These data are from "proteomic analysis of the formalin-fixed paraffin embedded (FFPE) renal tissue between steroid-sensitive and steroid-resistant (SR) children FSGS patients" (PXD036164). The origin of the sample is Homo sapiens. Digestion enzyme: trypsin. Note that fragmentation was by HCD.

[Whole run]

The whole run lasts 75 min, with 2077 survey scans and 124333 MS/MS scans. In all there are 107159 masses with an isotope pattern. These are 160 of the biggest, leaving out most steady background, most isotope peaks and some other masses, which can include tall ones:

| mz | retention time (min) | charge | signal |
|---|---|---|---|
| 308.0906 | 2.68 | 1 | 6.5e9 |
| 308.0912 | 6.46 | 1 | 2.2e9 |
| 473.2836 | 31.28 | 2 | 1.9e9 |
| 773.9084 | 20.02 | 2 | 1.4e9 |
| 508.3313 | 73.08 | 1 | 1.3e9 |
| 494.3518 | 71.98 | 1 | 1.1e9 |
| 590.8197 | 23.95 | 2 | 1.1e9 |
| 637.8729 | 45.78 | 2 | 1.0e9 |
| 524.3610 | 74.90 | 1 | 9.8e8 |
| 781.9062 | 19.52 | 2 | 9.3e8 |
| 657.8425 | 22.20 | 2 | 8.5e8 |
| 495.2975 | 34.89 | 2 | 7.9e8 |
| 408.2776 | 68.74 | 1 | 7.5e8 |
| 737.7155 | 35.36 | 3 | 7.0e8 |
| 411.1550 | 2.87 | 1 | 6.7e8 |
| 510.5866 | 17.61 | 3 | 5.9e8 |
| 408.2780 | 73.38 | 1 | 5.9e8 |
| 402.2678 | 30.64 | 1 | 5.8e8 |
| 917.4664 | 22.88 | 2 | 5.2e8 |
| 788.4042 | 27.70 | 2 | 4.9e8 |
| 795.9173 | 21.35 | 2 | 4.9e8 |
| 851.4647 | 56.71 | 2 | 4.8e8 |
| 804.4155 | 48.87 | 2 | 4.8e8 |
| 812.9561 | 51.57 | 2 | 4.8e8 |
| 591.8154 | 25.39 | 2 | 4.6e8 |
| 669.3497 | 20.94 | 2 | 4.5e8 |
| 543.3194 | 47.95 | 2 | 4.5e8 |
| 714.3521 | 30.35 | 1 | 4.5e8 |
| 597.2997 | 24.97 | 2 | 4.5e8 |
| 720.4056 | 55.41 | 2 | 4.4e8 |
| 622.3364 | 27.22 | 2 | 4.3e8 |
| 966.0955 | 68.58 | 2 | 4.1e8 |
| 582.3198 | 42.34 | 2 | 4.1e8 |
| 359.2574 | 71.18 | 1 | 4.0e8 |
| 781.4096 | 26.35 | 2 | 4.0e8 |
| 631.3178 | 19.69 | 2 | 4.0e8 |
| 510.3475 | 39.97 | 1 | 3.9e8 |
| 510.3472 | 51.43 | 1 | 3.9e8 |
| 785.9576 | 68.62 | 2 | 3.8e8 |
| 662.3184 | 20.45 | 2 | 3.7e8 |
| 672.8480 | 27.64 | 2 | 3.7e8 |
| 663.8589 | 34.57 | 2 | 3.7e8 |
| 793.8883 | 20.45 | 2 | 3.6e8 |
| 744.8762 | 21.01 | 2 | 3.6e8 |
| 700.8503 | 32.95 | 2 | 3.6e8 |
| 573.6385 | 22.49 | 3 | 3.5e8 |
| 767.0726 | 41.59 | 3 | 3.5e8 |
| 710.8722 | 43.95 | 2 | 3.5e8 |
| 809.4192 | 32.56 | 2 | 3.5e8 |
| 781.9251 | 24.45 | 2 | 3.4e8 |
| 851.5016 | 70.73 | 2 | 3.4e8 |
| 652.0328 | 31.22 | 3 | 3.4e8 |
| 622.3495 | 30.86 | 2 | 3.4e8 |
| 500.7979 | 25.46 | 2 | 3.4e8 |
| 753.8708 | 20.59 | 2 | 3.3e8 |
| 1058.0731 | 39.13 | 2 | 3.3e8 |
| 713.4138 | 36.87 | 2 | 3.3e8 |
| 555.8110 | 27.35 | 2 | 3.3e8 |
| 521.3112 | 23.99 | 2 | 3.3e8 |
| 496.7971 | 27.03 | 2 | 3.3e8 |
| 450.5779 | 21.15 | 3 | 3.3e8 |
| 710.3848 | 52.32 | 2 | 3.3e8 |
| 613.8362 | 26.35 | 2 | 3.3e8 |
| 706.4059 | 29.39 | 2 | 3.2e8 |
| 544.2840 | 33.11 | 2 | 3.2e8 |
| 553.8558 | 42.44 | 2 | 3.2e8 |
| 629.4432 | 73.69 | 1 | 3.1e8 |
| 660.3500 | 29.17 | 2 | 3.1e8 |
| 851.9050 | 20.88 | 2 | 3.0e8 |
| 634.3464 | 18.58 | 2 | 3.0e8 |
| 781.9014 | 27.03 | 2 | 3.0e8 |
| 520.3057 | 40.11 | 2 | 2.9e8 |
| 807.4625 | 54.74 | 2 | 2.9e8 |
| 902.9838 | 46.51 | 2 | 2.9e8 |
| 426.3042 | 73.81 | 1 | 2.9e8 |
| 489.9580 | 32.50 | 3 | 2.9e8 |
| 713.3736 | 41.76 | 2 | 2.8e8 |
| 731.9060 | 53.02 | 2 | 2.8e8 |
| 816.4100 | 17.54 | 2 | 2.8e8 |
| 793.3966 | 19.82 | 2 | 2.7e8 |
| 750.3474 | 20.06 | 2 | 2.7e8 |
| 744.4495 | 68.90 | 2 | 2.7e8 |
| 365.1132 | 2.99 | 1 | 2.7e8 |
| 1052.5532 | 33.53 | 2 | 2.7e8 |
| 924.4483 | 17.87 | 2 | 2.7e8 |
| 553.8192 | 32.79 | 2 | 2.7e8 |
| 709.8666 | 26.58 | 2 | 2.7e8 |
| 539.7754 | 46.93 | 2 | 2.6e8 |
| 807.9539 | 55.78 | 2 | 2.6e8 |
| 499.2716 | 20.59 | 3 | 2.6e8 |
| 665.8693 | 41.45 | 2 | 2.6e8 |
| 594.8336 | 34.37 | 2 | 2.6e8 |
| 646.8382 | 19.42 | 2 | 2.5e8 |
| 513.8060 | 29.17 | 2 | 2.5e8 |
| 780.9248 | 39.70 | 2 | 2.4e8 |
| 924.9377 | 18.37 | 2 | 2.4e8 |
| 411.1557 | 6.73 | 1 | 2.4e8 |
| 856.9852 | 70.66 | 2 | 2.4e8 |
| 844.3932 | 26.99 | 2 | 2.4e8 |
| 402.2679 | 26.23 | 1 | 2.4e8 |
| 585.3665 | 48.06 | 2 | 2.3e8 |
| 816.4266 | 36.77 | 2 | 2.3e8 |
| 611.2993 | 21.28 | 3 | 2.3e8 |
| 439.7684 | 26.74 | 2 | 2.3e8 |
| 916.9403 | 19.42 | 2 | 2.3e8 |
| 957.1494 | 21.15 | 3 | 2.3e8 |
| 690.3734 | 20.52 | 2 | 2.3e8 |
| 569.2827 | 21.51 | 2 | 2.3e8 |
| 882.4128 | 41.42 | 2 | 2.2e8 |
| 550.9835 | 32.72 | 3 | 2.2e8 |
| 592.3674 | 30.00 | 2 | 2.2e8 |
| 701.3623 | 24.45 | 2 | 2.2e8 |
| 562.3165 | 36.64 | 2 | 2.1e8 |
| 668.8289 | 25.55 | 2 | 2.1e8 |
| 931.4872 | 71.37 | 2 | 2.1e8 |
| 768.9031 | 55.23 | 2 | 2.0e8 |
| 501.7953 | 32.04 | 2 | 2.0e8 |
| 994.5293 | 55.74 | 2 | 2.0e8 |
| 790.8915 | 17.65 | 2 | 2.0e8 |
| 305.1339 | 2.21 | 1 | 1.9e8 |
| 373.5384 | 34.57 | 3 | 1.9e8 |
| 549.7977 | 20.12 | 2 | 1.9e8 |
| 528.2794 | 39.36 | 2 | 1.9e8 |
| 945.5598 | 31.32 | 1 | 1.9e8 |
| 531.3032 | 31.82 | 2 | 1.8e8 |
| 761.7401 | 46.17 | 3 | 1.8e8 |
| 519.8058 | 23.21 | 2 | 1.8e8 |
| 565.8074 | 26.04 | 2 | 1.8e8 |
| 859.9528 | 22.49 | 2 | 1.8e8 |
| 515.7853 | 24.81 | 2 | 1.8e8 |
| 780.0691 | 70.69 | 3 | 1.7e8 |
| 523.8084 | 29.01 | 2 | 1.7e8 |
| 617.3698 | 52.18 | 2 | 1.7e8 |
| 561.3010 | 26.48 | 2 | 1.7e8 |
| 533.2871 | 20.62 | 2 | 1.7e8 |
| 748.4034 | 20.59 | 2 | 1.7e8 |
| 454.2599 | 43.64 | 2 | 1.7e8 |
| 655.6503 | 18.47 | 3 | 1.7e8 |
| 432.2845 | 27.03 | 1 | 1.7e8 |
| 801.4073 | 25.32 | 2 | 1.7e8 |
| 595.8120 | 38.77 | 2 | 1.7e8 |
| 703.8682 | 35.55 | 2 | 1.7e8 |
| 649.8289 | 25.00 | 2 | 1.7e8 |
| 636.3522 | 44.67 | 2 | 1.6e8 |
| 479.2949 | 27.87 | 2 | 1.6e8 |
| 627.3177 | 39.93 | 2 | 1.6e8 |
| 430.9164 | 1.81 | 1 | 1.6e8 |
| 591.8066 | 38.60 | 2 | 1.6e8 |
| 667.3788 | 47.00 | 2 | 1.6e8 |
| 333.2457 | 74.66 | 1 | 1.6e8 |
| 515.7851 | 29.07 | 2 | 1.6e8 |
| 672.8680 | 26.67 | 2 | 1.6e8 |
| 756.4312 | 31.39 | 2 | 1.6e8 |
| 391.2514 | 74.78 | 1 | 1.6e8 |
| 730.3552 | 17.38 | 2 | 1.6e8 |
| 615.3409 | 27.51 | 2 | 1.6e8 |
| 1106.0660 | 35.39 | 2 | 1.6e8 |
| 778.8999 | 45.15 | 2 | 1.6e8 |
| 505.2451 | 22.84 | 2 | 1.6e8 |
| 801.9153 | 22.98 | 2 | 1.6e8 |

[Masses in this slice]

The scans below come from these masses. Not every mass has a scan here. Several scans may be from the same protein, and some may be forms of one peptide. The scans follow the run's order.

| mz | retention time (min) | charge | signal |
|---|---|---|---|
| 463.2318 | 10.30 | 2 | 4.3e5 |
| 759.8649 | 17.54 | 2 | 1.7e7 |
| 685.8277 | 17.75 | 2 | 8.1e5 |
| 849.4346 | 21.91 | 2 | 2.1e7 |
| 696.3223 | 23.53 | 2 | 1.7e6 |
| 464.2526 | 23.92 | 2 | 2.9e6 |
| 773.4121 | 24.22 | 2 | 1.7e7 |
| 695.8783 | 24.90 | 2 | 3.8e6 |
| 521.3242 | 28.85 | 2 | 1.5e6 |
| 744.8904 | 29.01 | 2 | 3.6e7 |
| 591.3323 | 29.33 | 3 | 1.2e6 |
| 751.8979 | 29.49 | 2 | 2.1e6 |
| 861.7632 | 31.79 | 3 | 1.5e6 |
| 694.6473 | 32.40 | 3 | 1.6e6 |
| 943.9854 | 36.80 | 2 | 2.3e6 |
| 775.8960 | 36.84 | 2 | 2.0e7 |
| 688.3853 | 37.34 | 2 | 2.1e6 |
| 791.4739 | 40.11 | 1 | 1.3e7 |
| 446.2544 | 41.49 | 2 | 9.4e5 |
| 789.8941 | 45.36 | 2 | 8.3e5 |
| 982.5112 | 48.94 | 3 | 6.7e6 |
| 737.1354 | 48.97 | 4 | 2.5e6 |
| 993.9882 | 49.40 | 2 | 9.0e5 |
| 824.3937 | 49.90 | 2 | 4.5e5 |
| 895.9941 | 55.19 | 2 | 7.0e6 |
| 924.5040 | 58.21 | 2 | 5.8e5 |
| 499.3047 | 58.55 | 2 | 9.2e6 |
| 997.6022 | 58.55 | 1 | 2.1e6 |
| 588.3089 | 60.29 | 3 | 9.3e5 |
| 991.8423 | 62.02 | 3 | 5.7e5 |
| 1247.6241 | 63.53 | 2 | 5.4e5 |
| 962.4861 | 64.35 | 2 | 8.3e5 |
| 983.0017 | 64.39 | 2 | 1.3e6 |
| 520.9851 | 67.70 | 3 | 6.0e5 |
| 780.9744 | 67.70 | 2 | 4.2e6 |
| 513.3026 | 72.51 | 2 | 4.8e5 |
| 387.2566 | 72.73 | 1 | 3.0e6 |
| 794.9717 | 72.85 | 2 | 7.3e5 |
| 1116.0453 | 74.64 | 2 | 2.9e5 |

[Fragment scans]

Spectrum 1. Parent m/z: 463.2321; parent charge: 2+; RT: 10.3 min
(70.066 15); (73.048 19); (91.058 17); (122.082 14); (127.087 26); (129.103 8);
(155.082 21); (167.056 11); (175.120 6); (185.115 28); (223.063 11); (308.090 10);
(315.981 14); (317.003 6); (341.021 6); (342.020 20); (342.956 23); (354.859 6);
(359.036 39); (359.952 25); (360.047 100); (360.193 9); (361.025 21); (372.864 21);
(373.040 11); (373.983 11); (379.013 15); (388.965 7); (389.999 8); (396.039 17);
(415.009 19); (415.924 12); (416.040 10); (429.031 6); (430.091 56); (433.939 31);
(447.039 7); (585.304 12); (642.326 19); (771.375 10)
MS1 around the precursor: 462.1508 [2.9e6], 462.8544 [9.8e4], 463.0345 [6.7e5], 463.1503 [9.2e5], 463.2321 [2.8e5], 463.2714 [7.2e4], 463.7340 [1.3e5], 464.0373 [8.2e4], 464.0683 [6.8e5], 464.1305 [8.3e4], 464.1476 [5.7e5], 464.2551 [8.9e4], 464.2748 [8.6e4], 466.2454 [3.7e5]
Shortlist:
- GPEGPQGQR: very high, 99%
Fragment assignments: imm P 70.07, a2 127.09, b2 155.08, y1 175.12, y3 360.19, y5 585.30, y6 642.33, y7 771.38

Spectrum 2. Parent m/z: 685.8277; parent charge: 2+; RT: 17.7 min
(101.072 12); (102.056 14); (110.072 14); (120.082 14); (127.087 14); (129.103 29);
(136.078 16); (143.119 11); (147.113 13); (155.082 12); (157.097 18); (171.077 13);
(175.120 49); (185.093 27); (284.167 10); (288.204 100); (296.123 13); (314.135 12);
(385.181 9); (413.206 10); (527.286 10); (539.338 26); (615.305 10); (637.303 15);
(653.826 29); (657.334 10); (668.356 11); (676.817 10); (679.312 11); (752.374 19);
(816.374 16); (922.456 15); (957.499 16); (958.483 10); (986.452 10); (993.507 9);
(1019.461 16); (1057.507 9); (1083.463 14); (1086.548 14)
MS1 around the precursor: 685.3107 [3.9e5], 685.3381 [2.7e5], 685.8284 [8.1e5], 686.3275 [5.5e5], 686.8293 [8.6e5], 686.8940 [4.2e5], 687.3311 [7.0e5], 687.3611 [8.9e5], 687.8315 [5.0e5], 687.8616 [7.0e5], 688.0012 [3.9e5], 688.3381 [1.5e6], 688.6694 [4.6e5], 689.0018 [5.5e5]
Shortlist:
- PSEAGLHEM[+15.9949]DIR: very high, 99%
Fragment assignments: imm E 102.06, imm H 110.07, a2 157.10, y1 175.12, b2 185.09, y2 288.20, b3-H2O 296.12, b3 314.14, b4 385.18, y11 2+ 637.30, prec-CH4SO 2+ 653.83, prec-H2O 2+ 676.82, y5 679.31, y6-CH4SO 752.37, y6 816.37, y9 1057.51, b10 1083.46

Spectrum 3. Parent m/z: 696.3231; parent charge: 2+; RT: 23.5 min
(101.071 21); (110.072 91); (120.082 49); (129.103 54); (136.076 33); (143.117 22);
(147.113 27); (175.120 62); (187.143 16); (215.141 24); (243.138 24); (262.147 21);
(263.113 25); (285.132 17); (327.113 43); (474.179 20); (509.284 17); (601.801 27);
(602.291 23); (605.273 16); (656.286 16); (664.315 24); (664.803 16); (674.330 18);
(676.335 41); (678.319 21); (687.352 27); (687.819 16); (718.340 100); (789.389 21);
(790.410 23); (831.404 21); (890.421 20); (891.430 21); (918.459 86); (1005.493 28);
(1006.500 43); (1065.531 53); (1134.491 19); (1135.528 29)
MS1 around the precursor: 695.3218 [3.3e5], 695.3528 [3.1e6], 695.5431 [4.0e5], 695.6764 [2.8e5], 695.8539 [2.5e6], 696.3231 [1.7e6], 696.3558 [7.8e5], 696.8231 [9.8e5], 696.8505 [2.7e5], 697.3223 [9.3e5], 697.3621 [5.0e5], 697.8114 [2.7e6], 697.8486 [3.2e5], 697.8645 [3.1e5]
Shortlist:
- [+42.0106]-M[+15.9949]HFSIPETESR: very high, 99%
Fragment assignments: imm H 110.07, imm F 120.08, y1 175.12, y2 262.15, b2-CH4SO 263.11, b2 327.11, b3 474.18, y10 2+ 601.80, b5-H2O 656.29, prec-NH3 2+ 687.82, y6 718.34, y8 918.46, y9 1065.53

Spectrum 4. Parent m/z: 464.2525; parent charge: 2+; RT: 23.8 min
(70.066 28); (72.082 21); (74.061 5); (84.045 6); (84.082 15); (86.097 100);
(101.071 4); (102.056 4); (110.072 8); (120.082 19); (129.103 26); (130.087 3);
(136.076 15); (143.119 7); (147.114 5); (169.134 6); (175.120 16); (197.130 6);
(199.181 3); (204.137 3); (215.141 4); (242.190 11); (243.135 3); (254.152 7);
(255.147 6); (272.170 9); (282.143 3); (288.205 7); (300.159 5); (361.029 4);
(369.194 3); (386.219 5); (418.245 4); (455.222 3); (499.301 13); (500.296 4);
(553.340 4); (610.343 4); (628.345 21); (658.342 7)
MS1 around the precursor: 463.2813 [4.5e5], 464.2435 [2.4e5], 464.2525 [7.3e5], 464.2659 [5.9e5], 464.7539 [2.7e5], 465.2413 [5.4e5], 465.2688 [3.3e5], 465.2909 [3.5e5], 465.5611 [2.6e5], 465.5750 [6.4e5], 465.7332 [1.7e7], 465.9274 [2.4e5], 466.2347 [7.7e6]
Shortlist:
- EVAEGGLPR: very low, 25%
- SVP[+15.9949]EAPVGR: very low, 20%
- something unlisted: low, 55%
Another sequence also explains some of the peaks.
Fragment assignments under the best match: imm P 70.07, imm V 72.08, imm E-H2O 84.05, imm L/I 86.10, a1 102.06, y1 175.12, y2-NH3 255.15, y2 272.17, b3-H2O 282.14, b3 300.16, y5 499.30, y6 628.35

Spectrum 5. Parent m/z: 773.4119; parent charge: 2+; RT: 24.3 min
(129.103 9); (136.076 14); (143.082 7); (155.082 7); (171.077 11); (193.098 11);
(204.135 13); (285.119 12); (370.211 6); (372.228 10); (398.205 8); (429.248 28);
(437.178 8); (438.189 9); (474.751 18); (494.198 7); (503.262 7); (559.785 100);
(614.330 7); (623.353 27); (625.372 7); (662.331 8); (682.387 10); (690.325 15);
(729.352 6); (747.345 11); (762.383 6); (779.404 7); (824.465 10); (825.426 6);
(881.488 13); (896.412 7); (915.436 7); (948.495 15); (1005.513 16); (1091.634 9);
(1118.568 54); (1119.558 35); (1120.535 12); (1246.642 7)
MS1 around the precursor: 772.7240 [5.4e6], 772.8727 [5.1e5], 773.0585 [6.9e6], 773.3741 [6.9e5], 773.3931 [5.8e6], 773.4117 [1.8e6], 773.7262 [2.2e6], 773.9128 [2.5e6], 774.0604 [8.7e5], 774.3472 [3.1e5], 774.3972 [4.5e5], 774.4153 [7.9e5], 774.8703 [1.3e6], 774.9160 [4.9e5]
Shortlist:
- EGNPGPLGPIGP[+15.9949]P[+15.9949]GVR: very low, 35%
- something unlisted: moderate, 65%
Fragment assignments: b5-H2O 437.18, y6 614.33, y13 2+ 623.35, y8 824.47, y9 881.49, y11 1091.63

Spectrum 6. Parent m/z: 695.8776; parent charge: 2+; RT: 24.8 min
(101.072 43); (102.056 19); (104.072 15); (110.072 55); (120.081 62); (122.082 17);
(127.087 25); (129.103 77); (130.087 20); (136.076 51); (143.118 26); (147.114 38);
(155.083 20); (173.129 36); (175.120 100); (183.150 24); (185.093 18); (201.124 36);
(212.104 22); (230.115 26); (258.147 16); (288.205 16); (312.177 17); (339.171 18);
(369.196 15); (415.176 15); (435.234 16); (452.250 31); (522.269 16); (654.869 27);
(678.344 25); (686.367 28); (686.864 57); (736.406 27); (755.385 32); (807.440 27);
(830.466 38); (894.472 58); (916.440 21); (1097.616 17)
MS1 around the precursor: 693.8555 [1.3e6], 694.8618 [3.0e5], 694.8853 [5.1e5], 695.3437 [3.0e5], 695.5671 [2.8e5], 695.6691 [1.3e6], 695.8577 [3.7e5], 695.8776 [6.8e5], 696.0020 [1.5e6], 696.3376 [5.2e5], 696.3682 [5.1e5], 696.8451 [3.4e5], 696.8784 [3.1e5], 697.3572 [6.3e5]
Shortlist:
- QTGPISATLVM[+15.9949]TR: very high, 99%
Fragment assignments: a1 101.07, y1 175.12, b2-H2O 212.10, b2 230.12, y4 522.27, prec-H2O 2+ 686.86, y6 736.41, y7 807.44, y8 894.47

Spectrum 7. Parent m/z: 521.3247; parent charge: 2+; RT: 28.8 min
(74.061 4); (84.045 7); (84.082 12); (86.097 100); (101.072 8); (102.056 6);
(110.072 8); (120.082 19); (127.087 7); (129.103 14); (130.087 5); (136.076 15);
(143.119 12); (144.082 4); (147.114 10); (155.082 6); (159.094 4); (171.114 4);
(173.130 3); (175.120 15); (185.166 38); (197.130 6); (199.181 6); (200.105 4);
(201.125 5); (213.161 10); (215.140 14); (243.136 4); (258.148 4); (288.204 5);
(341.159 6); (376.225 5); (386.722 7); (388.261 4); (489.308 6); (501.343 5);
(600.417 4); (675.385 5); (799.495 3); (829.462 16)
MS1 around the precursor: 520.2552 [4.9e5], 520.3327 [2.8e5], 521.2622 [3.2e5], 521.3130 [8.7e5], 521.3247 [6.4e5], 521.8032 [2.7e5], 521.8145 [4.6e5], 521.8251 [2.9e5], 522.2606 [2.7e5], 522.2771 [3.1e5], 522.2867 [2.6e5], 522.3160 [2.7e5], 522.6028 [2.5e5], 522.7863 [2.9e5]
Shortlist:
- ELAQVLLQK: very high, 99%
Fragment assignments: imm E-H2O 84.05, imm K-NH3 84.08, imm L/I 86.10, imm Q 101.07, a1 102.06, y1-H2O 129.10, y1-NH3 130.09, y1 147.11, a2 215.14, b2 243.14, y2-NH3 258.15, y3 388.26, y4 501.34, y5 600.42, y7 799.50

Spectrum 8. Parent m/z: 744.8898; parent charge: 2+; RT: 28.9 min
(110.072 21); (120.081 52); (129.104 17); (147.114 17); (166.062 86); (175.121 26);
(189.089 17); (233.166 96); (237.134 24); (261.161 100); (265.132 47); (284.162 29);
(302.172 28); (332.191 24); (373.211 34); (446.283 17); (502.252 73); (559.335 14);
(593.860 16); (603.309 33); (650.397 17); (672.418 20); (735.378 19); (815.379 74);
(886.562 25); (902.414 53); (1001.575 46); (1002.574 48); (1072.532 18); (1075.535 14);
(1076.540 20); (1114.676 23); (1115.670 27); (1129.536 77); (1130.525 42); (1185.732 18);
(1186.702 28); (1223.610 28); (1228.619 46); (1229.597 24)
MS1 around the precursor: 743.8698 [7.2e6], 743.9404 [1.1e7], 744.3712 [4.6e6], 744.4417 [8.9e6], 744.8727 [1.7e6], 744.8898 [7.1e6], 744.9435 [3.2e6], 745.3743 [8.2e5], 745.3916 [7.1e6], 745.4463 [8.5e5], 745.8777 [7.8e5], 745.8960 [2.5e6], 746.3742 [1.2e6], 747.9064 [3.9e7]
Shortlist:
- IFVGGLSPDTPEEK: very high, 99%
Fragment assignments: imm F 120.08, y1-H2O 129.10, y1 147.11, a2 233.17, b2 261.16, y4 502.25, y5 603.31, y7 815.38, y8 902.41, y10 1072.53, y11 1129.54, y12 1228.62

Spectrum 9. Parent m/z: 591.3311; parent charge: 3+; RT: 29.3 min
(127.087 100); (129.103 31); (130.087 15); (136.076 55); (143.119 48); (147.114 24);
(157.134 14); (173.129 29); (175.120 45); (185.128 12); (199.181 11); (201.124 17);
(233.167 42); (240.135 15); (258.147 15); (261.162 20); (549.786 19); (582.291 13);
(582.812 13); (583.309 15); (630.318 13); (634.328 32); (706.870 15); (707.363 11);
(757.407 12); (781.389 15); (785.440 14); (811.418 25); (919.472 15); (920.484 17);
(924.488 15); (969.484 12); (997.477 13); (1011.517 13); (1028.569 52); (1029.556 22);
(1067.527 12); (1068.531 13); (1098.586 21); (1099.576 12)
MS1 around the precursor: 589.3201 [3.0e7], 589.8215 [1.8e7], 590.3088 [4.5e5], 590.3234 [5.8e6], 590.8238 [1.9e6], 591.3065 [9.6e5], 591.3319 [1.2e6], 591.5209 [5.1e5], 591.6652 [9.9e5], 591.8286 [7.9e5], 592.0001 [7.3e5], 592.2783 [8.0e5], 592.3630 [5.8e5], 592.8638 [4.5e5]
Shortlist:
- IFVGGLSPDTPEEK[+14.0157]IR: very low, 25%
- IFVGGLSPDTPE[+14.0157]EKIR: very low, 5%
- IFVGGLSPDTPEE[+14.0157]KIR: very low, 5%
- something unlisted: moderate, 65%
Too few site-determining ions to place the modification firmly.
Fragment assignments under the best match: y1 175.12, a2 233.17, b2 261.16, y9 2+ 549.79, y13 2+ 706.87, y6 785.44, y9 1098.59

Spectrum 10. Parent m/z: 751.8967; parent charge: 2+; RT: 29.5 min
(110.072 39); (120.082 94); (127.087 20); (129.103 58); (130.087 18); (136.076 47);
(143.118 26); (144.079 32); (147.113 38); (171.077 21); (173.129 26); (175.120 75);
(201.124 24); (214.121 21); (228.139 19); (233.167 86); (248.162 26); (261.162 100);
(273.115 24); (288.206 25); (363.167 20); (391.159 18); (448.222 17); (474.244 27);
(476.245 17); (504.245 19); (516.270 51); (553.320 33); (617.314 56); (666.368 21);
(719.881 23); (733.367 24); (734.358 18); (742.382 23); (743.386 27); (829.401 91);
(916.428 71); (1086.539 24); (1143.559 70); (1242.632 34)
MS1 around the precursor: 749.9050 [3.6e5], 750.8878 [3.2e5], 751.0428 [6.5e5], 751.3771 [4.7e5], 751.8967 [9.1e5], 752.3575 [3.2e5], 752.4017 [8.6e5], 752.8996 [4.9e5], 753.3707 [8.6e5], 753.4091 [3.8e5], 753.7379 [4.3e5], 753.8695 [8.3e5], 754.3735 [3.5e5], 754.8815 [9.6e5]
Shortlist:
- IFVGGLSPDTPEE[+14.0157]K: low, 45%
- IFVGGLSPDTPE[+14.0157]EK: low, 45%
Too few site-determining ions to place the modification firmly.
Fragment assignments under the best match: imm F 120.08, y1-H2O 129.10, y1-NH3 130.09, y1 147.11, int(LS-CO) 173.13, int(LS) 201.12, int(VGG) 214.12, a2 233.17, b2 261.16, y4 516.27, y5 617.31, prec-NH3 2+ 743.39, y7 829.40, y8 916.43, y10 1086.54, y11 1143.56, y12 1242.63

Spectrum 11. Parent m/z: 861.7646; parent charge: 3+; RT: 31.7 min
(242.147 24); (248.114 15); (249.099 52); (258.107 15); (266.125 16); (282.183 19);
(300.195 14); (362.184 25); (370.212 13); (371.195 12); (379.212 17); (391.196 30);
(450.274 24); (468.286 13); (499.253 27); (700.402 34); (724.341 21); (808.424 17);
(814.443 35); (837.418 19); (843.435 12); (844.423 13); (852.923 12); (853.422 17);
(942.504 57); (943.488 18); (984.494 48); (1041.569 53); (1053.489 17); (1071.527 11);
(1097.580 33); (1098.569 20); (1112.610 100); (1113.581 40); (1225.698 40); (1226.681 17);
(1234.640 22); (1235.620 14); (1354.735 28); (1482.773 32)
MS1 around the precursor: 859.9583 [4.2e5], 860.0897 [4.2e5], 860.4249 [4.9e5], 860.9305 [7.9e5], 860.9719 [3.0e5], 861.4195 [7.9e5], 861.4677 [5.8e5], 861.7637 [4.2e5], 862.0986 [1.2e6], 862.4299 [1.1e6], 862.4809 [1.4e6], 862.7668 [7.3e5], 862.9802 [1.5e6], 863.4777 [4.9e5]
Shortlist:
- QHIVNDM[+15.9949]NPGNLHLFINAYNSR: high, 90%
Fragment assignments: b2-H2O 248.11, b2-NH3 249.10, b2 266.13, b3-NH3 362.18, b3 379.21, y6 724.34, y14 2+ 808.42, y7 837.42, y8 984.49, y9 1097.58, y10 1234.64

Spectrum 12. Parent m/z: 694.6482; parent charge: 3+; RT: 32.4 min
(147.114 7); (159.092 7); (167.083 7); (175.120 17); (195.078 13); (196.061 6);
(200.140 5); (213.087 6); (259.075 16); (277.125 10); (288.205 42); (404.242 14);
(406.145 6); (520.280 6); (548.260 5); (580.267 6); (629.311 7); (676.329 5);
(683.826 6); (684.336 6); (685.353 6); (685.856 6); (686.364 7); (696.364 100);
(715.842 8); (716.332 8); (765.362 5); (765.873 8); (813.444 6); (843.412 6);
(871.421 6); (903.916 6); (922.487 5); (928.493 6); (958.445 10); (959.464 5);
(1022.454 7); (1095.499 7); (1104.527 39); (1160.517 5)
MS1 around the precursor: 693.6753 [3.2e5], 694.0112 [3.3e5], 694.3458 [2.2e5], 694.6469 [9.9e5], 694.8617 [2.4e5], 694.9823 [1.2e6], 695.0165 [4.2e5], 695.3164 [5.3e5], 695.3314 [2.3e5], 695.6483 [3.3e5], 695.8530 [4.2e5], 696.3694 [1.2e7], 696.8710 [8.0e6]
Shortlist:
- EM[+15.9949]FEVTGLHDVDQGWM[+15.9949]R: high, 90%
Fragment assignments: imm W 159.09, y1 175.12, b2-CH4SO 213.09, b2-H2O 259.08, b3-H2O 406.15, y5-CH4SO 629.31, y12-CH4SO 2+ 683.83, y12 2+ 715.84, y13 2+ 765.36, y7-CH4SO 843.41, y8 1022.45, y9-CH4SO 1095.50

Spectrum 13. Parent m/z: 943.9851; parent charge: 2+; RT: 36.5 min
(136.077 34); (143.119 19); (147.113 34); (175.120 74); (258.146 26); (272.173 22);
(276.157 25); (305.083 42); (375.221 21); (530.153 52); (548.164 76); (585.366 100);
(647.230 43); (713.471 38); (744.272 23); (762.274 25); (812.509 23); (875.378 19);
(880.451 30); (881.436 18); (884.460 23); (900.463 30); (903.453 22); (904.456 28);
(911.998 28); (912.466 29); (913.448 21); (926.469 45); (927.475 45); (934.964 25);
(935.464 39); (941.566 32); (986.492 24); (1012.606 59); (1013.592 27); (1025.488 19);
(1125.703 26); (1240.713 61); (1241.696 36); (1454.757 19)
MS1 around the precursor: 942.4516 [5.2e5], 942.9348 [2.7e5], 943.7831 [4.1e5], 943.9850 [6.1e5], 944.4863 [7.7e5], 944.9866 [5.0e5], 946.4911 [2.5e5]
Shortlist:
- [+27.9949]-EM[+15.9949]QDVDLAEVKPLVEK: high, 90%
Fragment assignments: y1 147.11, y2-H2O 258.15, y2 276.16, b2 305.08, y3 375.22, b4-H2O 530.15, b4 548.16, y5 585.37, b5 647.23, b6 762.27, y7 812.51, prec-H2O 2+ 934.96, prec-NH3 2+ 935.46, y8 941.57, y9 1012.61, y10 1125.70, y11 1240.71

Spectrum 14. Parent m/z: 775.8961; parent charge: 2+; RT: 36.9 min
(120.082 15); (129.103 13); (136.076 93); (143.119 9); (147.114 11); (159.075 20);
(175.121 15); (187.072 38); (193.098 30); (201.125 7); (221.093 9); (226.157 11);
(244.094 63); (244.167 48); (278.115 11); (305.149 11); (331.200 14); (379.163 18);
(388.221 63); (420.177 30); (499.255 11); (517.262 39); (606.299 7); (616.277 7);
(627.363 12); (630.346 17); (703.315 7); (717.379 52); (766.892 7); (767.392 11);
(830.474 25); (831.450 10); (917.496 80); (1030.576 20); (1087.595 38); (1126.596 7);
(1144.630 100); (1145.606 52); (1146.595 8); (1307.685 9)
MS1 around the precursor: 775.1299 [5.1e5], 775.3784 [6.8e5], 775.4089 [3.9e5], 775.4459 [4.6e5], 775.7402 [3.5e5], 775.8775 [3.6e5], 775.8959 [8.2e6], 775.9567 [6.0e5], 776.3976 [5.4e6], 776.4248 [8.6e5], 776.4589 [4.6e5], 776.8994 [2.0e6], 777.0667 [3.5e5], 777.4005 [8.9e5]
Shortlist:
- DAGYGGLSLSIEGPSK: very high, 98%
Fragment assignments: y1-H2O 129.10, imm Y 136.08, y1 147.11, a2 159.08, b2 187.07, int(GY-CO) 193.10, int(LS) 201.13, int(GY) 221.09, b3 244.09, int(GYG) 278.12, y3 331.20, y4 388.22, y5-H2O 499.26, y5 517.26, b7-H2O 616.28, y6 630.35, b8-H2O 703.32, y7 717.38, prec-H2O 2+ 766.89, prec-H2O 2+ M+1 767.39, y8 830.47, y9 917.50, y10 1030.58, y11 1087.60, y12-H2O 1126.60, y12 1144.63, y13 1307.69

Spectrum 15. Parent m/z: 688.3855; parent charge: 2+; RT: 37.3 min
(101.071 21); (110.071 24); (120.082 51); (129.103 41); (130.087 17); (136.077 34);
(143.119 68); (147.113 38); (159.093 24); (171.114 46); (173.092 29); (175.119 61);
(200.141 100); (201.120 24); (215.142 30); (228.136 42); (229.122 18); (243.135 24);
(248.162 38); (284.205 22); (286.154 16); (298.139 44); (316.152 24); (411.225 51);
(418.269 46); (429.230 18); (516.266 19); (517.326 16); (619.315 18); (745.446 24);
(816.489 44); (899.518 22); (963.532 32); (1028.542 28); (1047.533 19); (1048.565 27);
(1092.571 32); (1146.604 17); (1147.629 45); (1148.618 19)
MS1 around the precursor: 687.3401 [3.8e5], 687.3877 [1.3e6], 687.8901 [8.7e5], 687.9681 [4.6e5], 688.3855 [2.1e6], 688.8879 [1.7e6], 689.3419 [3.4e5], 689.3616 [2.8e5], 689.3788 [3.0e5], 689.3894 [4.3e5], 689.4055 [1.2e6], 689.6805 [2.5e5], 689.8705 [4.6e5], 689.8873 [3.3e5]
Shortlist:
- GIIEM[+15.9949]ADLVAVTK: very high, 99%
Fragment assignments: y1-H2O 129.10, y1-NH3 130.09, a2 143.12, y1 147.11, b2 171.11, y2 248.16, y4 418.27, y7 745.45, y8 816.49, y9 963.53, y10 1092.57

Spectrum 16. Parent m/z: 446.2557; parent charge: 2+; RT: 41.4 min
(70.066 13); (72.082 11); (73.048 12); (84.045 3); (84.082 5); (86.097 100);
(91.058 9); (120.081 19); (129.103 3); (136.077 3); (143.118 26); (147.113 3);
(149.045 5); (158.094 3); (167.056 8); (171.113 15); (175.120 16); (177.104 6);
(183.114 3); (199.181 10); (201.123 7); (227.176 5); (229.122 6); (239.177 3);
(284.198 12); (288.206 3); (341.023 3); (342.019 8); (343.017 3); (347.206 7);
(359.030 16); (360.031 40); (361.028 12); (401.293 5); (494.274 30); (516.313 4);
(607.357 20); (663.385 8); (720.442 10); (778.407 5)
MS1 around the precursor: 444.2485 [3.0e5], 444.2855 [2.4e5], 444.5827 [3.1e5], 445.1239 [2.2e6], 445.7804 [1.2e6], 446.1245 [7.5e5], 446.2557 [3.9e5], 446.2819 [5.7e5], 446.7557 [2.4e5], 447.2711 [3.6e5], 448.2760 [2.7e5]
Shortlist:
- LDFN[+0.9840]LIR: high, 95%
Fragment assignments: imm L/I 86.10, imm F 120.08, y1-NH3 158.09, y1 175.12, a2 201.12, b2 229.12, y2 288.21, y3 401.29, y4 516.31, y5 663.39, y6 778.41

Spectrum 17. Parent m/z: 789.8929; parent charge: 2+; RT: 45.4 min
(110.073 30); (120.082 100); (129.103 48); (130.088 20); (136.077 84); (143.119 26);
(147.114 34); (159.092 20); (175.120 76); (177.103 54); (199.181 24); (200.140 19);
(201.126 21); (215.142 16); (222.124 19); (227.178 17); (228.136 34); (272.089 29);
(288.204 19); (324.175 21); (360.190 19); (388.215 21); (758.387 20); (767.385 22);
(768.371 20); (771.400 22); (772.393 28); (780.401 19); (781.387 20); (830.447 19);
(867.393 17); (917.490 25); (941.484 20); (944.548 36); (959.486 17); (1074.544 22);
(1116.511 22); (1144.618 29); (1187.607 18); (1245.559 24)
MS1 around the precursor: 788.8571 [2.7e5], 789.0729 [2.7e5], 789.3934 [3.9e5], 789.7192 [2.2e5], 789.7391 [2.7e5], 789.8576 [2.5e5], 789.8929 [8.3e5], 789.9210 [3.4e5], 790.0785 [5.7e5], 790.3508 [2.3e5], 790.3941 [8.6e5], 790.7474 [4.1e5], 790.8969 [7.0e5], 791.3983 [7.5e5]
Shortlist:
- [+27.9949]-DAGYGGLSLSIEGPSK: very low, 35%
- something unlisted: moderate, 65%
Fragment assignments: y1-H2O 129.10, y1-NH3 130.09, imm Y 136.08, y1 147.11, b3 272.09, y4 388.22, prec-NH3 2+ 781.39, y8 830.45, y9 917.49, y12 1144.62

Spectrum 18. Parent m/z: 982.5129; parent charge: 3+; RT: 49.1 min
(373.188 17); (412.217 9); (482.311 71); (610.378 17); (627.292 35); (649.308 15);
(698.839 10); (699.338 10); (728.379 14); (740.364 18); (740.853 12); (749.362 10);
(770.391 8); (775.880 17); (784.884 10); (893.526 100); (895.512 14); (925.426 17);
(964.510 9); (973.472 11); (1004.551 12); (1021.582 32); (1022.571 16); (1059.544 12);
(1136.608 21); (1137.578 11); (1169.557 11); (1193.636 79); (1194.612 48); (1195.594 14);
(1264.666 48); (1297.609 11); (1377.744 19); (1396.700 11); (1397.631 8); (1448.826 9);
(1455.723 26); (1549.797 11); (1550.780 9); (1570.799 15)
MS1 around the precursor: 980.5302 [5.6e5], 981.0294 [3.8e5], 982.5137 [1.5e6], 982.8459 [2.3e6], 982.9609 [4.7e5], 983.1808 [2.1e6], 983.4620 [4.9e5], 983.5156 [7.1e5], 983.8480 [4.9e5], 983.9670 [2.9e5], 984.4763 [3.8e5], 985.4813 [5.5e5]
Shortlist:
- FGGEHVPNSPFQVTALAGDQPSVQPPLR: very high, 99%
Fragment assignments: int(PFQ) 373.19, y4 482.31, y5 610.38, b6 627.29, b12 2+ 649.31, b13 2+ 698.84, b13 2+ M+1 699.34, b14-H2O 2+ 740.36, b14-NH3 2+ 740.85, b14 2+ 749.36, b15-H2O 2+ 775.88, b15 2+ 784.88, y8 893.53, b9 925.43, y9-NH3 1004.55, y9 1021.58, y10 1136.61, b11 1169.56, y11 1193.64, y12 1264.67, b12 1297.61, y13 1377.74, b13 1396.70

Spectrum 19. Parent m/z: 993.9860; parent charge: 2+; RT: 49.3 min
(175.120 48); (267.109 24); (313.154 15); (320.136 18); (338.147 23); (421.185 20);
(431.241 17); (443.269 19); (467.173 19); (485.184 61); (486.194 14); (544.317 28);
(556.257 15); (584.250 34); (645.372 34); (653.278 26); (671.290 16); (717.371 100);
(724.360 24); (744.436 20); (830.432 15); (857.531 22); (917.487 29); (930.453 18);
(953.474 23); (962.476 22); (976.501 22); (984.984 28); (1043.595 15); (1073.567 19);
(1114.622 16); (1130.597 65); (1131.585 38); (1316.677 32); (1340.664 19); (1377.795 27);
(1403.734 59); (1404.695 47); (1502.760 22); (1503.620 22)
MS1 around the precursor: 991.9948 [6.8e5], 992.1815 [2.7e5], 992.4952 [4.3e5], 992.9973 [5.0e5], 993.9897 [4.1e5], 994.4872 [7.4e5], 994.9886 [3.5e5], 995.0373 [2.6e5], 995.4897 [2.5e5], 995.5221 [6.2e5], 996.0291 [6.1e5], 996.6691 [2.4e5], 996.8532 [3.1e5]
Shortlist:
- [+27.9949]-HTAM[+15.9949]VSWGGVSIPNSPFR: high, 90%
Fragment assignments: y1 175.12, b2 267.11, b3-H2O 320.14, b3 338.15, b4-CH4SO 421.19, b4-H2O 467.17, b4 485.18, a5 556.26, b5 584.25, b6-H2O 653.28, b6 671.29, y6 717.37, y8 917.49, prec-H2O 2+ 984.98, y10 1073.57, y11 1130.60, y12 1316.68, y14 1502.76

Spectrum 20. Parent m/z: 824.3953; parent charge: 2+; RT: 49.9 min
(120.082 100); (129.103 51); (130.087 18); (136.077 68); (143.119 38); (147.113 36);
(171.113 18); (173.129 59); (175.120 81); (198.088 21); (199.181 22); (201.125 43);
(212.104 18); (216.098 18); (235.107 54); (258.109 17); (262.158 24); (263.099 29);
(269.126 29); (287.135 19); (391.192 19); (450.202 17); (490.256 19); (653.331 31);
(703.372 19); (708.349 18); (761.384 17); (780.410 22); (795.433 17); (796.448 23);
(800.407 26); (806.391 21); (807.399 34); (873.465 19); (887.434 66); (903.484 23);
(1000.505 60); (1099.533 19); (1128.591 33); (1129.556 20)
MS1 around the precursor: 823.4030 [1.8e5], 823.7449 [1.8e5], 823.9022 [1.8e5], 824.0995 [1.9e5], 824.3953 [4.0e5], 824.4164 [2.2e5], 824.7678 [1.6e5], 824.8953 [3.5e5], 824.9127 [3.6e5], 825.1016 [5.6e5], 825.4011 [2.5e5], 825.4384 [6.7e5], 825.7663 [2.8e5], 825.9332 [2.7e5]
Shortlist:
- DFEQQLSFYVESR: very high, 99%
Fragment assignments: imm F 120.08, imm Y 136.08, int(LS-CO) 173.13, y1 175.12, int(LS) 201.13, a2 235.11, int(EQ) 258.11, b2 263.10, y3 391.19, y4 490.26, y5 653.33, y6 800.41, y7 887.43, y8 1000.51

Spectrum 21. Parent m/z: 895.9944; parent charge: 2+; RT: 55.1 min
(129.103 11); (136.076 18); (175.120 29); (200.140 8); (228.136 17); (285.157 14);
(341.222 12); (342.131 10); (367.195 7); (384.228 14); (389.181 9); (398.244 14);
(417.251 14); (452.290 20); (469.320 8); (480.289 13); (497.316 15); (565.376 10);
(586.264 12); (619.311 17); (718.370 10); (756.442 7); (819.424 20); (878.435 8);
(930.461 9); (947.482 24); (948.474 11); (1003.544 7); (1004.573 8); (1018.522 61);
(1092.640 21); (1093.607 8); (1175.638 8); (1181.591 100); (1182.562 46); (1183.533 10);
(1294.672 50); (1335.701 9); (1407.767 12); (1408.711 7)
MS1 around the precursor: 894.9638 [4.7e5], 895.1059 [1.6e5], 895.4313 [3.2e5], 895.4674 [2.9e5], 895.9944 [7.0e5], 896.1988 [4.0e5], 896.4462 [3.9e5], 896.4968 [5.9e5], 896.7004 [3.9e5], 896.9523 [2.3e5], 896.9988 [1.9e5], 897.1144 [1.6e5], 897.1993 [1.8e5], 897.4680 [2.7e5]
Shortlist:
- VGLNLLYAQTVSDIER: very high, 99%
Fragment assignments: a2 129.10, imm Y 136.08, y1 175.12, int(LN-CO) 200.14, int(LN) 228.14, int(GLN) 285.16, int(LNL) 341.22, b4-NH3 367.20, b4 384.23, int(GLNL) 398.24, y3 417.25, a5 469.32, b5-NH3 480.29, b5 497.32, y5 619.31, y6 718.37, b7-NH3 756.44, y7 819.42, y8-NH3 930.46, y8 947.48, y9 1018.52, y10 1181.59, y11 1294.67, y12 1407.77

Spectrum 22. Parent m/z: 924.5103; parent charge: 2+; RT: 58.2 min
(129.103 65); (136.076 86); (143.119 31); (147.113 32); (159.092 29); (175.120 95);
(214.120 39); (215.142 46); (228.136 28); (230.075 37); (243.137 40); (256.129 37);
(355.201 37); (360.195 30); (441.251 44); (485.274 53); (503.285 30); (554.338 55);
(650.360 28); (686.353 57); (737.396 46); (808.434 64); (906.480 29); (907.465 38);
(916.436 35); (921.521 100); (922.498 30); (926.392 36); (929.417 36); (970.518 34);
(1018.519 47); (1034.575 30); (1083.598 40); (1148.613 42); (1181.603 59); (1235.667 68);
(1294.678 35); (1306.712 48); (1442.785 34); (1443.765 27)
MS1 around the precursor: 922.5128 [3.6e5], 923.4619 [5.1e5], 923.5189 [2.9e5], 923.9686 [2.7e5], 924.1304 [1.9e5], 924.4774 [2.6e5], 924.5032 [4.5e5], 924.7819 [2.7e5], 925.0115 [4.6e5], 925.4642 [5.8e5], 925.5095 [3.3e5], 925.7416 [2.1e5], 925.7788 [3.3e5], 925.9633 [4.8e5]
Shortlist:
- [+57.0215]-VGLNLLYAQTVSDIER: very low, 35%
- something unlisted: moderate, 65%
Fragment assignments: a1 129.10, imm Y 136.08, y1 175.12, b2 214.12, b4 441.25, b5 554.34, y9 1018.52, y10 1181.60, y11 1294.68

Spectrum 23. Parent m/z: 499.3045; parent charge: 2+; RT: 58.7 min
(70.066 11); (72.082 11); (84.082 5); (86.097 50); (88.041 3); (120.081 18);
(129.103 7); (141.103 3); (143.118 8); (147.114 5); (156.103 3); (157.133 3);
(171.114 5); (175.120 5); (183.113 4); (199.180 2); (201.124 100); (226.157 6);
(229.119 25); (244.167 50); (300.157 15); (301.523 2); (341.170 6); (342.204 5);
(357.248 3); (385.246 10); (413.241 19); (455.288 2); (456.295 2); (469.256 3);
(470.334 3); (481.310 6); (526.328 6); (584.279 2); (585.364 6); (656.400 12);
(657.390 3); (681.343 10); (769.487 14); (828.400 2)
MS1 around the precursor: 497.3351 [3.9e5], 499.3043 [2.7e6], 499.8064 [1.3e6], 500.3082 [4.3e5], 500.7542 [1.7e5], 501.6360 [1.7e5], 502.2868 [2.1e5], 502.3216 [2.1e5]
Shortlist:
- DILADLIPK: very high, 99%
Fragment assignments: imm P 70.07, imm K-NH3 84.08, imm L/I 86.10, a1 88.04, y1-H2O 129.10, y1 147.11, a2 201.12, y2-H2O 226.16, b2 229.12, y2 244.17, int(LAD) 300.16, b3 342.20, y3 357.25, y7 2+ 385.25, b4 413.24, y4 470.33, y5 585.36, y6 656.40, y7 769.49

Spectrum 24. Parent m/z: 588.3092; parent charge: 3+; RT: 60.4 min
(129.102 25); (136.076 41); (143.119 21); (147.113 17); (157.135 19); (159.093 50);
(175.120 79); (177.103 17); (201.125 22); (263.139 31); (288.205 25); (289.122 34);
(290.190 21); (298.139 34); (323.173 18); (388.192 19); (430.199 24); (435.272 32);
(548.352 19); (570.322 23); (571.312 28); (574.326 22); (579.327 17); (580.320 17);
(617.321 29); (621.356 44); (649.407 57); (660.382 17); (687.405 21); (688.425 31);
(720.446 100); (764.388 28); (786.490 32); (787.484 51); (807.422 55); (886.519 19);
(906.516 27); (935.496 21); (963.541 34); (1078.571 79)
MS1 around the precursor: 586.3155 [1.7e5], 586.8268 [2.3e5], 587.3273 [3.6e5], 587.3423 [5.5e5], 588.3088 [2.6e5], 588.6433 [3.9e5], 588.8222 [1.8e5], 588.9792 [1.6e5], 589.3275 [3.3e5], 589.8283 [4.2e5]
Shortlist:
- GPLM[+15.9949]LSPSSLFSAFHR: low, 60%
- something unlisted: low, 40%
Fragment assignments: y1 175.12, y5 617.32, y6 764.39

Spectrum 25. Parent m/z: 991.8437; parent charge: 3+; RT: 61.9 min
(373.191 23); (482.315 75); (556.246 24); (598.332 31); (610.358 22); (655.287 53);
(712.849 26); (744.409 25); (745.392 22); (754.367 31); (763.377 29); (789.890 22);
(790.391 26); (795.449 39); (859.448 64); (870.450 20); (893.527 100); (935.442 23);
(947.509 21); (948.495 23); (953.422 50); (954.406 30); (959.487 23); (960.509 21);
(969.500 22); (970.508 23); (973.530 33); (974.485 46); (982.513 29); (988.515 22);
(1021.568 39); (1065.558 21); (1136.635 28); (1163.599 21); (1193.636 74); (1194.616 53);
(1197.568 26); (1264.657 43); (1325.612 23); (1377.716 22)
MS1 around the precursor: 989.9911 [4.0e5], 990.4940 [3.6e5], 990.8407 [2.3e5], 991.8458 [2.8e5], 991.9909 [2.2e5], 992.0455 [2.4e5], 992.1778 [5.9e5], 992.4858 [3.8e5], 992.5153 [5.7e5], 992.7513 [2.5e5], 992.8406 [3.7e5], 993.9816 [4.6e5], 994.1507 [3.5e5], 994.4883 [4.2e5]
Shortlist:
- [+27.9949]-FGGEHVPNSPFQVTALAGDQPSVQPPLR: very low, 30%
- something unlisted: moderate, 70%
Fragment assignments: int(PFQ) 373.19, y4 482.32, y5 610.36, b6 655.29, b13 2+ 712.85, b14-H2O 2+ 754.37, b14 2+ 763.38, b15-H2O 2+ 789.89, b15-H2O 2+ M+1 790.39, y8 893.53, b9 953.42, y9 1021.57, y10 1136.64, y11 1193.64, y12 1264.66, b12 1325.61

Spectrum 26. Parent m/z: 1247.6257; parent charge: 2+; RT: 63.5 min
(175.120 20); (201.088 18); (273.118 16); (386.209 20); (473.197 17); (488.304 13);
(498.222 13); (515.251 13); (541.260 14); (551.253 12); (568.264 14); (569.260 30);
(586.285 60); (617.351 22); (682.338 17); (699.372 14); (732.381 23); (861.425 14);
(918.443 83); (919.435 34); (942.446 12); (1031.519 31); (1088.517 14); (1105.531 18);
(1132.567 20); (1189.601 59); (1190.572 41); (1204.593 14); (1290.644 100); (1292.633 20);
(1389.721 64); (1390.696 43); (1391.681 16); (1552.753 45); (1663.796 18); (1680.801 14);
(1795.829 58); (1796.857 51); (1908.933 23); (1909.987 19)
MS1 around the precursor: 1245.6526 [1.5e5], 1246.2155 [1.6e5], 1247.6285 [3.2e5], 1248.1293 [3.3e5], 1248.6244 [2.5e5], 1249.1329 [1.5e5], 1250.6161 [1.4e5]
Shortlist:
- AEISNAIDQYVTGTIGEDEDLIK: very high, 99%
Fragment assignments: b2 201.09, int(SNA) 273.12, y4 488.30, b5-NH3 498.22, b5 515.25, b6-H2O 568.26, b6-NH3 569.26, b6 586.29, y5 617.35, b7-NH3 682.34, b7 699.37, y6 732.38, y7 861.43, y8 918.44, b9 942.45, y9 1031.52, b10 1105.53, y10 1132.57, y11 1189.60, b11 1204.59, y12 1290.64, y13 1389.72, y14 1552.75, y15-NH3 1663.80, y15 1680.80, y16 1795.83, y17 1908.93

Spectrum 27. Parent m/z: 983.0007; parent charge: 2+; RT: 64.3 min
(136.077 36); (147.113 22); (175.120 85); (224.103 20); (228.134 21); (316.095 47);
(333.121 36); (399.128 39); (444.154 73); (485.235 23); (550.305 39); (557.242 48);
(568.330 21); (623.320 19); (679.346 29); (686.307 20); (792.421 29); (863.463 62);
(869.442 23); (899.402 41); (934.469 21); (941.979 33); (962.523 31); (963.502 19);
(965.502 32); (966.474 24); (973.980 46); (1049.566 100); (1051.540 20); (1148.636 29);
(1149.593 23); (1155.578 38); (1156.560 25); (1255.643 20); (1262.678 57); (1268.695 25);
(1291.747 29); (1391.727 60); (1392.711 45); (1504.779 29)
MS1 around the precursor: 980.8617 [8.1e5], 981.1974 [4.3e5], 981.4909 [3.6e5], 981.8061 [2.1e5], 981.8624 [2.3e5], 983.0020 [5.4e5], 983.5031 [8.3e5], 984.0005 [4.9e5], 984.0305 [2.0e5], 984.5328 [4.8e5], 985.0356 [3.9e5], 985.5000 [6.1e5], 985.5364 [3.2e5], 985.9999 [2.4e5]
Shortlist:
- [+57.0215]-QM[+15.9949]QLENVSVALEFLDR: low, 60%
- something unlisted: low, 40%
Fragment assignments: y1 175.12, b2-NH3 316.10, b2 333.12, b3-NH3 444.15, int(QLEN) 485.24, y4 550.31, b4-NH3 557.24, y11-NH3 2+ 623.32, y5 679.35, y6 792.42, y7 863.46, b7-NH3 899.40, y8 962.52, prec-H2O 2+ 973.98, y9 1049.57, y10 1148.64, y11 1262.68, y12 1391.73, y13 1504.78

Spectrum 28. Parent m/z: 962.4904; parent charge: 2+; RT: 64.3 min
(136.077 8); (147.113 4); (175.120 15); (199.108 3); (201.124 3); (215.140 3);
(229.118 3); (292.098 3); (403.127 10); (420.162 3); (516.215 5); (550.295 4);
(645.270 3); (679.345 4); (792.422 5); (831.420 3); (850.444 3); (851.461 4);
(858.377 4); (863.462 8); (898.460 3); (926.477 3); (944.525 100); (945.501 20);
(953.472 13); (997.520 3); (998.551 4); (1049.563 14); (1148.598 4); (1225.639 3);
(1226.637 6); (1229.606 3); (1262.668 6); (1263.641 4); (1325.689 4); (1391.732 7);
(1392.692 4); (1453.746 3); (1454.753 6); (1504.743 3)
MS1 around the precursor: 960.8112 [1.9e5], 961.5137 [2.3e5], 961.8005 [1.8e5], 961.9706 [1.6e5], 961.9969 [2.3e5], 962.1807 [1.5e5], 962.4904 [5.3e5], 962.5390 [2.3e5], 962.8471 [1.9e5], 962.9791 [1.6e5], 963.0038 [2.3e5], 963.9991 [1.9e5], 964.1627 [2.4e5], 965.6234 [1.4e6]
Shortlist:
- QM[+31.9898]QLENVSVALEFLDR: high, 90%
Fragment assignments: y1 175.12, int(LD-CO) 201.12, int(LD) 229.12, b2 292.10, b3-NH3 403.13, b3 420.16, b4-NH3 516.22, y4 550.30, b5-NH3 645.27, y5 679.35, y6 792.42, b7-NH3 858.38, y7 863.46, y15 2+ 898.46, y8-H2O 944.53, y8-NH3 945.50, prec-H2O 2+ 953.47, y9 1049.56, y11 1262.67, y12 1391.73

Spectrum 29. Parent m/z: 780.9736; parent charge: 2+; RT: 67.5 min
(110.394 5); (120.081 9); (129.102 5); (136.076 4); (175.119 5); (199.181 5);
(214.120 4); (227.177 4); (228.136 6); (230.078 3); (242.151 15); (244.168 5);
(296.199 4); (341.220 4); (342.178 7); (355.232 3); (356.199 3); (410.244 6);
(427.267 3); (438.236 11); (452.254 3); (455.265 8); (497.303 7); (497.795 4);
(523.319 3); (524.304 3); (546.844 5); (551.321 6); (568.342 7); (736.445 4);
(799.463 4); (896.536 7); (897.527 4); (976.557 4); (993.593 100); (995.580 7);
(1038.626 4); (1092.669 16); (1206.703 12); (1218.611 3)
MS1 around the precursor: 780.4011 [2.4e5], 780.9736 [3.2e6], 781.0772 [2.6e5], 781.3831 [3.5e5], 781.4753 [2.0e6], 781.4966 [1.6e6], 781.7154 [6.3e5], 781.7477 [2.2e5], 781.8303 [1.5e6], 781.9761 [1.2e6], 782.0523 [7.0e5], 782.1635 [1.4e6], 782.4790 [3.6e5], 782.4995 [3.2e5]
Shortlist:
- GALINVPPPFLGLPR: high, 90%
Fragment assignments: imm F 120.08, y1 175.12, int(LI-CO) 199.18, int(NV) 214.12, int(LI) 227.18, int(IN) 228.14, b3 242.15, int(LIN) 341.22, b4 355.23, b5-NH3 452.25, int(PPFL) 455.27, y9 2+ 497.30, b6-NH3 551.32, b6 568.34, y8 896.54, y9-NH3 976.56, y9 993.59, y10 1092.67, y11 1206.70

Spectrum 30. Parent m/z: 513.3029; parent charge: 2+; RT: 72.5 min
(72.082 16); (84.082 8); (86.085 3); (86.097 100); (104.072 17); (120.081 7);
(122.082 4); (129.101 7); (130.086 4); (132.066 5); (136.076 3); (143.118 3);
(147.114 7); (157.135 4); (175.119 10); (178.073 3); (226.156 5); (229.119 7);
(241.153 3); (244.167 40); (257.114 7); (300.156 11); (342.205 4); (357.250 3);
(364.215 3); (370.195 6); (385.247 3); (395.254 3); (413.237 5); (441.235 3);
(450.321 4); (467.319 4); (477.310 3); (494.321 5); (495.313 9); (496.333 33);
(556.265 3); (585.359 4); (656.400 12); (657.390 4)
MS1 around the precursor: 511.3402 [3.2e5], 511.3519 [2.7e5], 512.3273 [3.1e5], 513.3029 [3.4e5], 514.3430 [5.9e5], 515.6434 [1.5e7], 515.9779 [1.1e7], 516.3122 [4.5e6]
Against scan 23, this peptide measures about 28.00 Da heavier. Shared peaks include that scan's y1, y2, y3, y5, y6 and y7 2+. Shifted by that mass: that scan's b2 to 257.11, b3 to 370.20, b4 to 441.24.
Shortlist:
- [+27.9949]-DILADLIPK: high, 85%
- something unlisted: very low, 15%
Fragment assignments: imm K-NH3 84.08, imm L/I 86.10, y1-H2O 129.10, y1-NH3 130.09, y1 147.11, y2-H2O 226.16, a2 229.12, y2 244.17, b2 257.11, int(LAD) 300.16, a3 342.21, y3 357.25, b3 370.20, y7 2+ 385.25, b4 441.24, b5 556.27, y5 585.36, y6 656.40

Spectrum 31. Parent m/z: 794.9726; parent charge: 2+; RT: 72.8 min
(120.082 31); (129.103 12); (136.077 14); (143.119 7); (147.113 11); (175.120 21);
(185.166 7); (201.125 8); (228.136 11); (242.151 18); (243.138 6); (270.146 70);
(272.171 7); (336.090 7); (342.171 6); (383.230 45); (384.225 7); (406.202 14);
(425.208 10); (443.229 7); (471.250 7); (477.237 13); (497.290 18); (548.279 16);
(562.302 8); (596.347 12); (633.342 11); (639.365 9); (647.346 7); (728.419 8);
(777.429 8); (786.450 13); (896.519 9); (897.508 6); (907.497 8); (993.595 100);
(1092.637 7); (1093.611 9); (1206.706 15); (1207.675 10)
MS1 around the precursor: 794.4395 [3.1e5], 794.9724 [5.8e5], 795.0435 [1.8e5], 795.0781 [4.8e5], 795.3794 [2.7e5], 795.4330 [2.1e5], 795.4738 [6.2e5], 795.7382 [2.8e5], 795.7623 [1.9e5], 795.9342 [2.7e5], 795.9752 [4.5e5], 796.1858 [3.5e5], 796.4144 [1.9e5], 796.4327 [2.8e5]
Against scan 29, the neutral mass is about 28.00 Da heavier. The peaks in common include scan 29's y1, y8, y9, y9 2+ and y11. Moved by the same mass: scan 29's b3 to 270.15, b4 to 383.23, b6 to 596.35.
Shortlist:
- [+27.9949]-GALINVPPPFLGLPR: high, 85%
- something unlisted: very low, 15%
Fragment assignments: imm F 120.08, y1 175.12, int(IN) 228.14, a3 242.15, b3 270.15, y2 272.17, b4 383.23, y9 2+ 497.29, b6 596.35, prec-NH3 2+ 786.45, y8 896.52, y9 993.60, y10 1092.64, y11 1206.71

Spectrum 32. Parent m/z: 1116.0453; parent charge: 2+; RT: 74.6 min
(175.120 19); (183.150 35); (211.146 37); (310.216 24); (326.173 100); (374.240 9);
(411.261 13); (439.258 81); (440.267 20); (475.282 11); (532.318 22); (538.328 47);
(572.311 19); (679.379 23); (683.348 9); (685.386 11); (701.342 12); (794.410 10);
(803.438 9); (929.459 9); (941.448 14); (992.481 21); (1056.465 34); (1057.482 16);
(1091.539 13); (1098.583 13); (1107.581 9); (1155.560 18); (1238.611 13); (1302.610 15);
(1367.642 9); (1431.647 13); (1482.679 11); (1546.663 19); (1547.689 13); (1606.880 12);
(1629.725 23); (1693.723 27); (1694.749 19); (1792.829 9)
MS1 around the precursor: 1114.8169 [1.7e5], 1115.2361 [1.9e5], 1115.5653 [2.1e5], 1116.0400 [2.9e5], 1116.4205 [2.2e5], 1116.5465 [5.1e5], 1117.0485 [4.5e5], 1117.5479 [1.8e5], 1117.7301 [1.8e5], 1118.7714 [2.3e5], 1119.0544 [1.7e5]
Shortlist:
- [+27.9949]-SLPIVFDEFVDM[+15.9949]DFGTGAVK: high, 90%
Fragment assignments: int(LP-CO) 183.15, int(LP) 211.15, int(PIV) 310.22, b3 326.17, y4 374.24, a4 411.26, b4 439.26, y5 475.28, y6 532.32, b5 538.33, int(PIVFD) 572.31, y7 679.38, b6 685.39, y8 794.41, b8 929.46, y9 941.45, y10 1056.47, y11-CH4SO 1091.54, y12-CH4SO 1238.61, y12 1302.61, y13 1431.65, y14-CH4SO 1482.68, y14 1546.66, y15 1693.72, y16 1792.83

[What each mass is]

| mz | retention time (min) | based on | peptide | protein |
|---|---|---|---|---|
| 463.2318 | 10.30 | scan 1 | GPEGPQGQR | COL5A2 |
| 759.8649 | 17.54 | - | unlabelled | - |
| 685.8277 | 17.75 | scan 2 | PSEAGLHEM[+15.9949]DIR | FLNA |
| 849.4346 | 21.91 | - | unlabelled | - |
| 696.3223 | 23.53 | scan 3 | [+42.0106]-M[+15.9949]HFSIPETESR | SNX17 |
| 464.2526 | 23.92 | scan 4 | EVAEGGLPR (only a guess) | - |
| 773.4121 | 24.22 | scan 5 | EGNPGPLGPIGP[+15.9949]P[+15.9949]GVR (only a guess) | COL5A2, if the peptide is right |
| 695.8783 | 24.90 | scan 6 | QTGPISATLVM[+15.9949]TR | FBLN5 |
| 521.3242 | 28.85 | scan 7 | ELAQVLLQK | MMAA |
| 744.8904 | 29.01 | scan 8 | IFVGGLSPDTPEEK | HNRNPD |
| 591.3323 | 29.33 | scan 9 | IFVGGLSPDTPEEK[+14.0157]IR (only a guess) | HNRNPD, if the peptide is right |
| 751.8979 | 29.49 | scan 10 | IFVGGLSPDTPEE[+14.0157]K (site uncertain) | HNRNPD |
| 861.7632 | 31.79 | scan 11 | QHIVNDM[+15.9949]NPGNLHLFINAYNSR | NDRG1 |
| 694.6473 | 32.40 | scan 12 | EM[+15.9949]FEVTGLHDVDQGWM[+15.9949]R | CHID1 |
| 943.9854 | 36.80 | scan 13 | [+27.9949]-EM[+15.9949]QDVDLAEVKPLVEK | NDRG1 |
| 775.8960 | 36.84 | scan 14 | DAGYGGLSLSIEGPSK | FLNA |
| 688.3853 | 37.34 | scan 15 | GIIEM[+15.9949]ADLVAVTK | MMAA |
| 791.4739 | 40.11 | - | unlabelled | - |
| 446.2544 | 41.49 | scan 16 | LDFN[+0.9840]LIR | ATIC |
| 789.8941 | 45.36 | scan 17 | [+27.9949]-DAGYGGLSLSIEGPSK (only a guess) | FLNA, if the peptide is right |
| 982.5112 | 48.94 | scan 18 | FGGEHVPNSPFQVTALAGDQPSVQPPLR | FLNA |
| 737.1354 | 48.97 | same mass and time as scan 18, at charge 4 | FGGEHVPNSPFQVTALAGDQPSVQPPLR | FLNA |
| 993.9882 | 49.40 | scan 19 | [+27.9949]-HTAM[+15.9949]VSWGGVSIPNSPFR | FLNA |
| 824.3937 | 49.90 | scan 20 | DFEQQLSFYVESR | VPS35L |
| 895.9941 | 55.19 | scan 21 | VGLNLLYAQTVSDIER | SNX17 |
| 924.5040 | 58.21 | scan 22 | [+57.0215]-VGLNLLYAQTVSDIER (only a guess) | SNX17, if the peptide is right |
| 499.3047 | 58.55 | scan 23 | DILADLIPK | CS |
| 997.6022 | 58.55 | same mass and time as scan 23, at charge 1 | DILADLIPK | CS |
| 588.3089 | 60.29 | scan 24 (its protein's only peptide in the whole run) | GPLM[+15.9949]LSPSSLFSAFHR (uncertain) | LPIN2, if the peptide is right (rests on one peptide) |
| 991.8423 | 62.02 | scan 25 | [+27.9949]-FGGEHVPNSPFQVTALAGDQPSVQPPLR (only a guess) | FLNA, if the peptide is right |
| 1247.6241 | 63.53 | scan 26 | AEISNAIDQYVTGTIGEDEDLIK | ATIC |
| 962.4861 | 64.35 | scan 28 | QM[+31.9898]QLENVSVALEFLDR | FLNA (or a close relative) |
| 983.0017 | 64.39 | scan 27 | [+57.0215]-QM[+15.9949]QLENVSVALEFLDR (uncertain) | FLNA (or a close relative), if the peptide is right |
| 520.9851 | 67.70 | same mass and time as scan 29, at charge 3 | GALINVPPPFLGLPR | VARS1 |
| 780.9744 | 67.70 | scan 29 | GALINVPPPFLGLPR | VARS1 |
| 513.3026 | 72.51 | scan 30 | [+27.9949]-DILADLIPK | CS |
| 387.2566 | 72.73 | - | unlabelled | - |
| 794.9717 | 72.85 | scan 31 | [+27.9949]-GALINVPPPFLGLPR | VARS1 |
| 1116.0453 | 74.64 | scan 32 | [+27.9949]-SLPIVFDEFVDM[+15.9949]DFGTGAVK | VARS1 |

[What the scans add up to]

- Scans 2, 14, 18, 19 and 28: 5 peptides of Filamin-A (FLNA, P21333). These scans cover residues 101-116, 743-760, 1726-1753, 1834-1845 and 2074-2089 of its 2647 residues. 1 of the peptides could also come from a close relative. Scans 17, 25 and 27 may belong here too.
- Scans 3 and 21: 2 peptides of Sorting nexin-17 (SNX17, Q15036). These scans cover residues 1-11 and 219-234 of its 470 residues. Scan 22 may belong here too.
- Scans 7 and 15: 2 peptides of Methylmalonic aciduria type A protein, mitochondrial (MMAA, Q8IVH4). These scans cover residues 117-125 and 278-290 of its 418 residues.
- Scans 11 and 13: 2 peptides of Protein NDRG1 (NDRG1, Q92597). These scans cover residues 4-19 and 213-234 of its 394 residues.
- Scans 16 and 26: 2 peptides of Bifunctional purine biosynthesis protein ATIC (ATIC, P31939). These scans cover residues 91-97 and 485-507 of its 592 residues.
- Scans 29, 31 and 32: 2 peptides of Valine--tRNA ligase (VARS1, P26640). These scans cover residues 572-591 and 619-633 of its 1264 residues.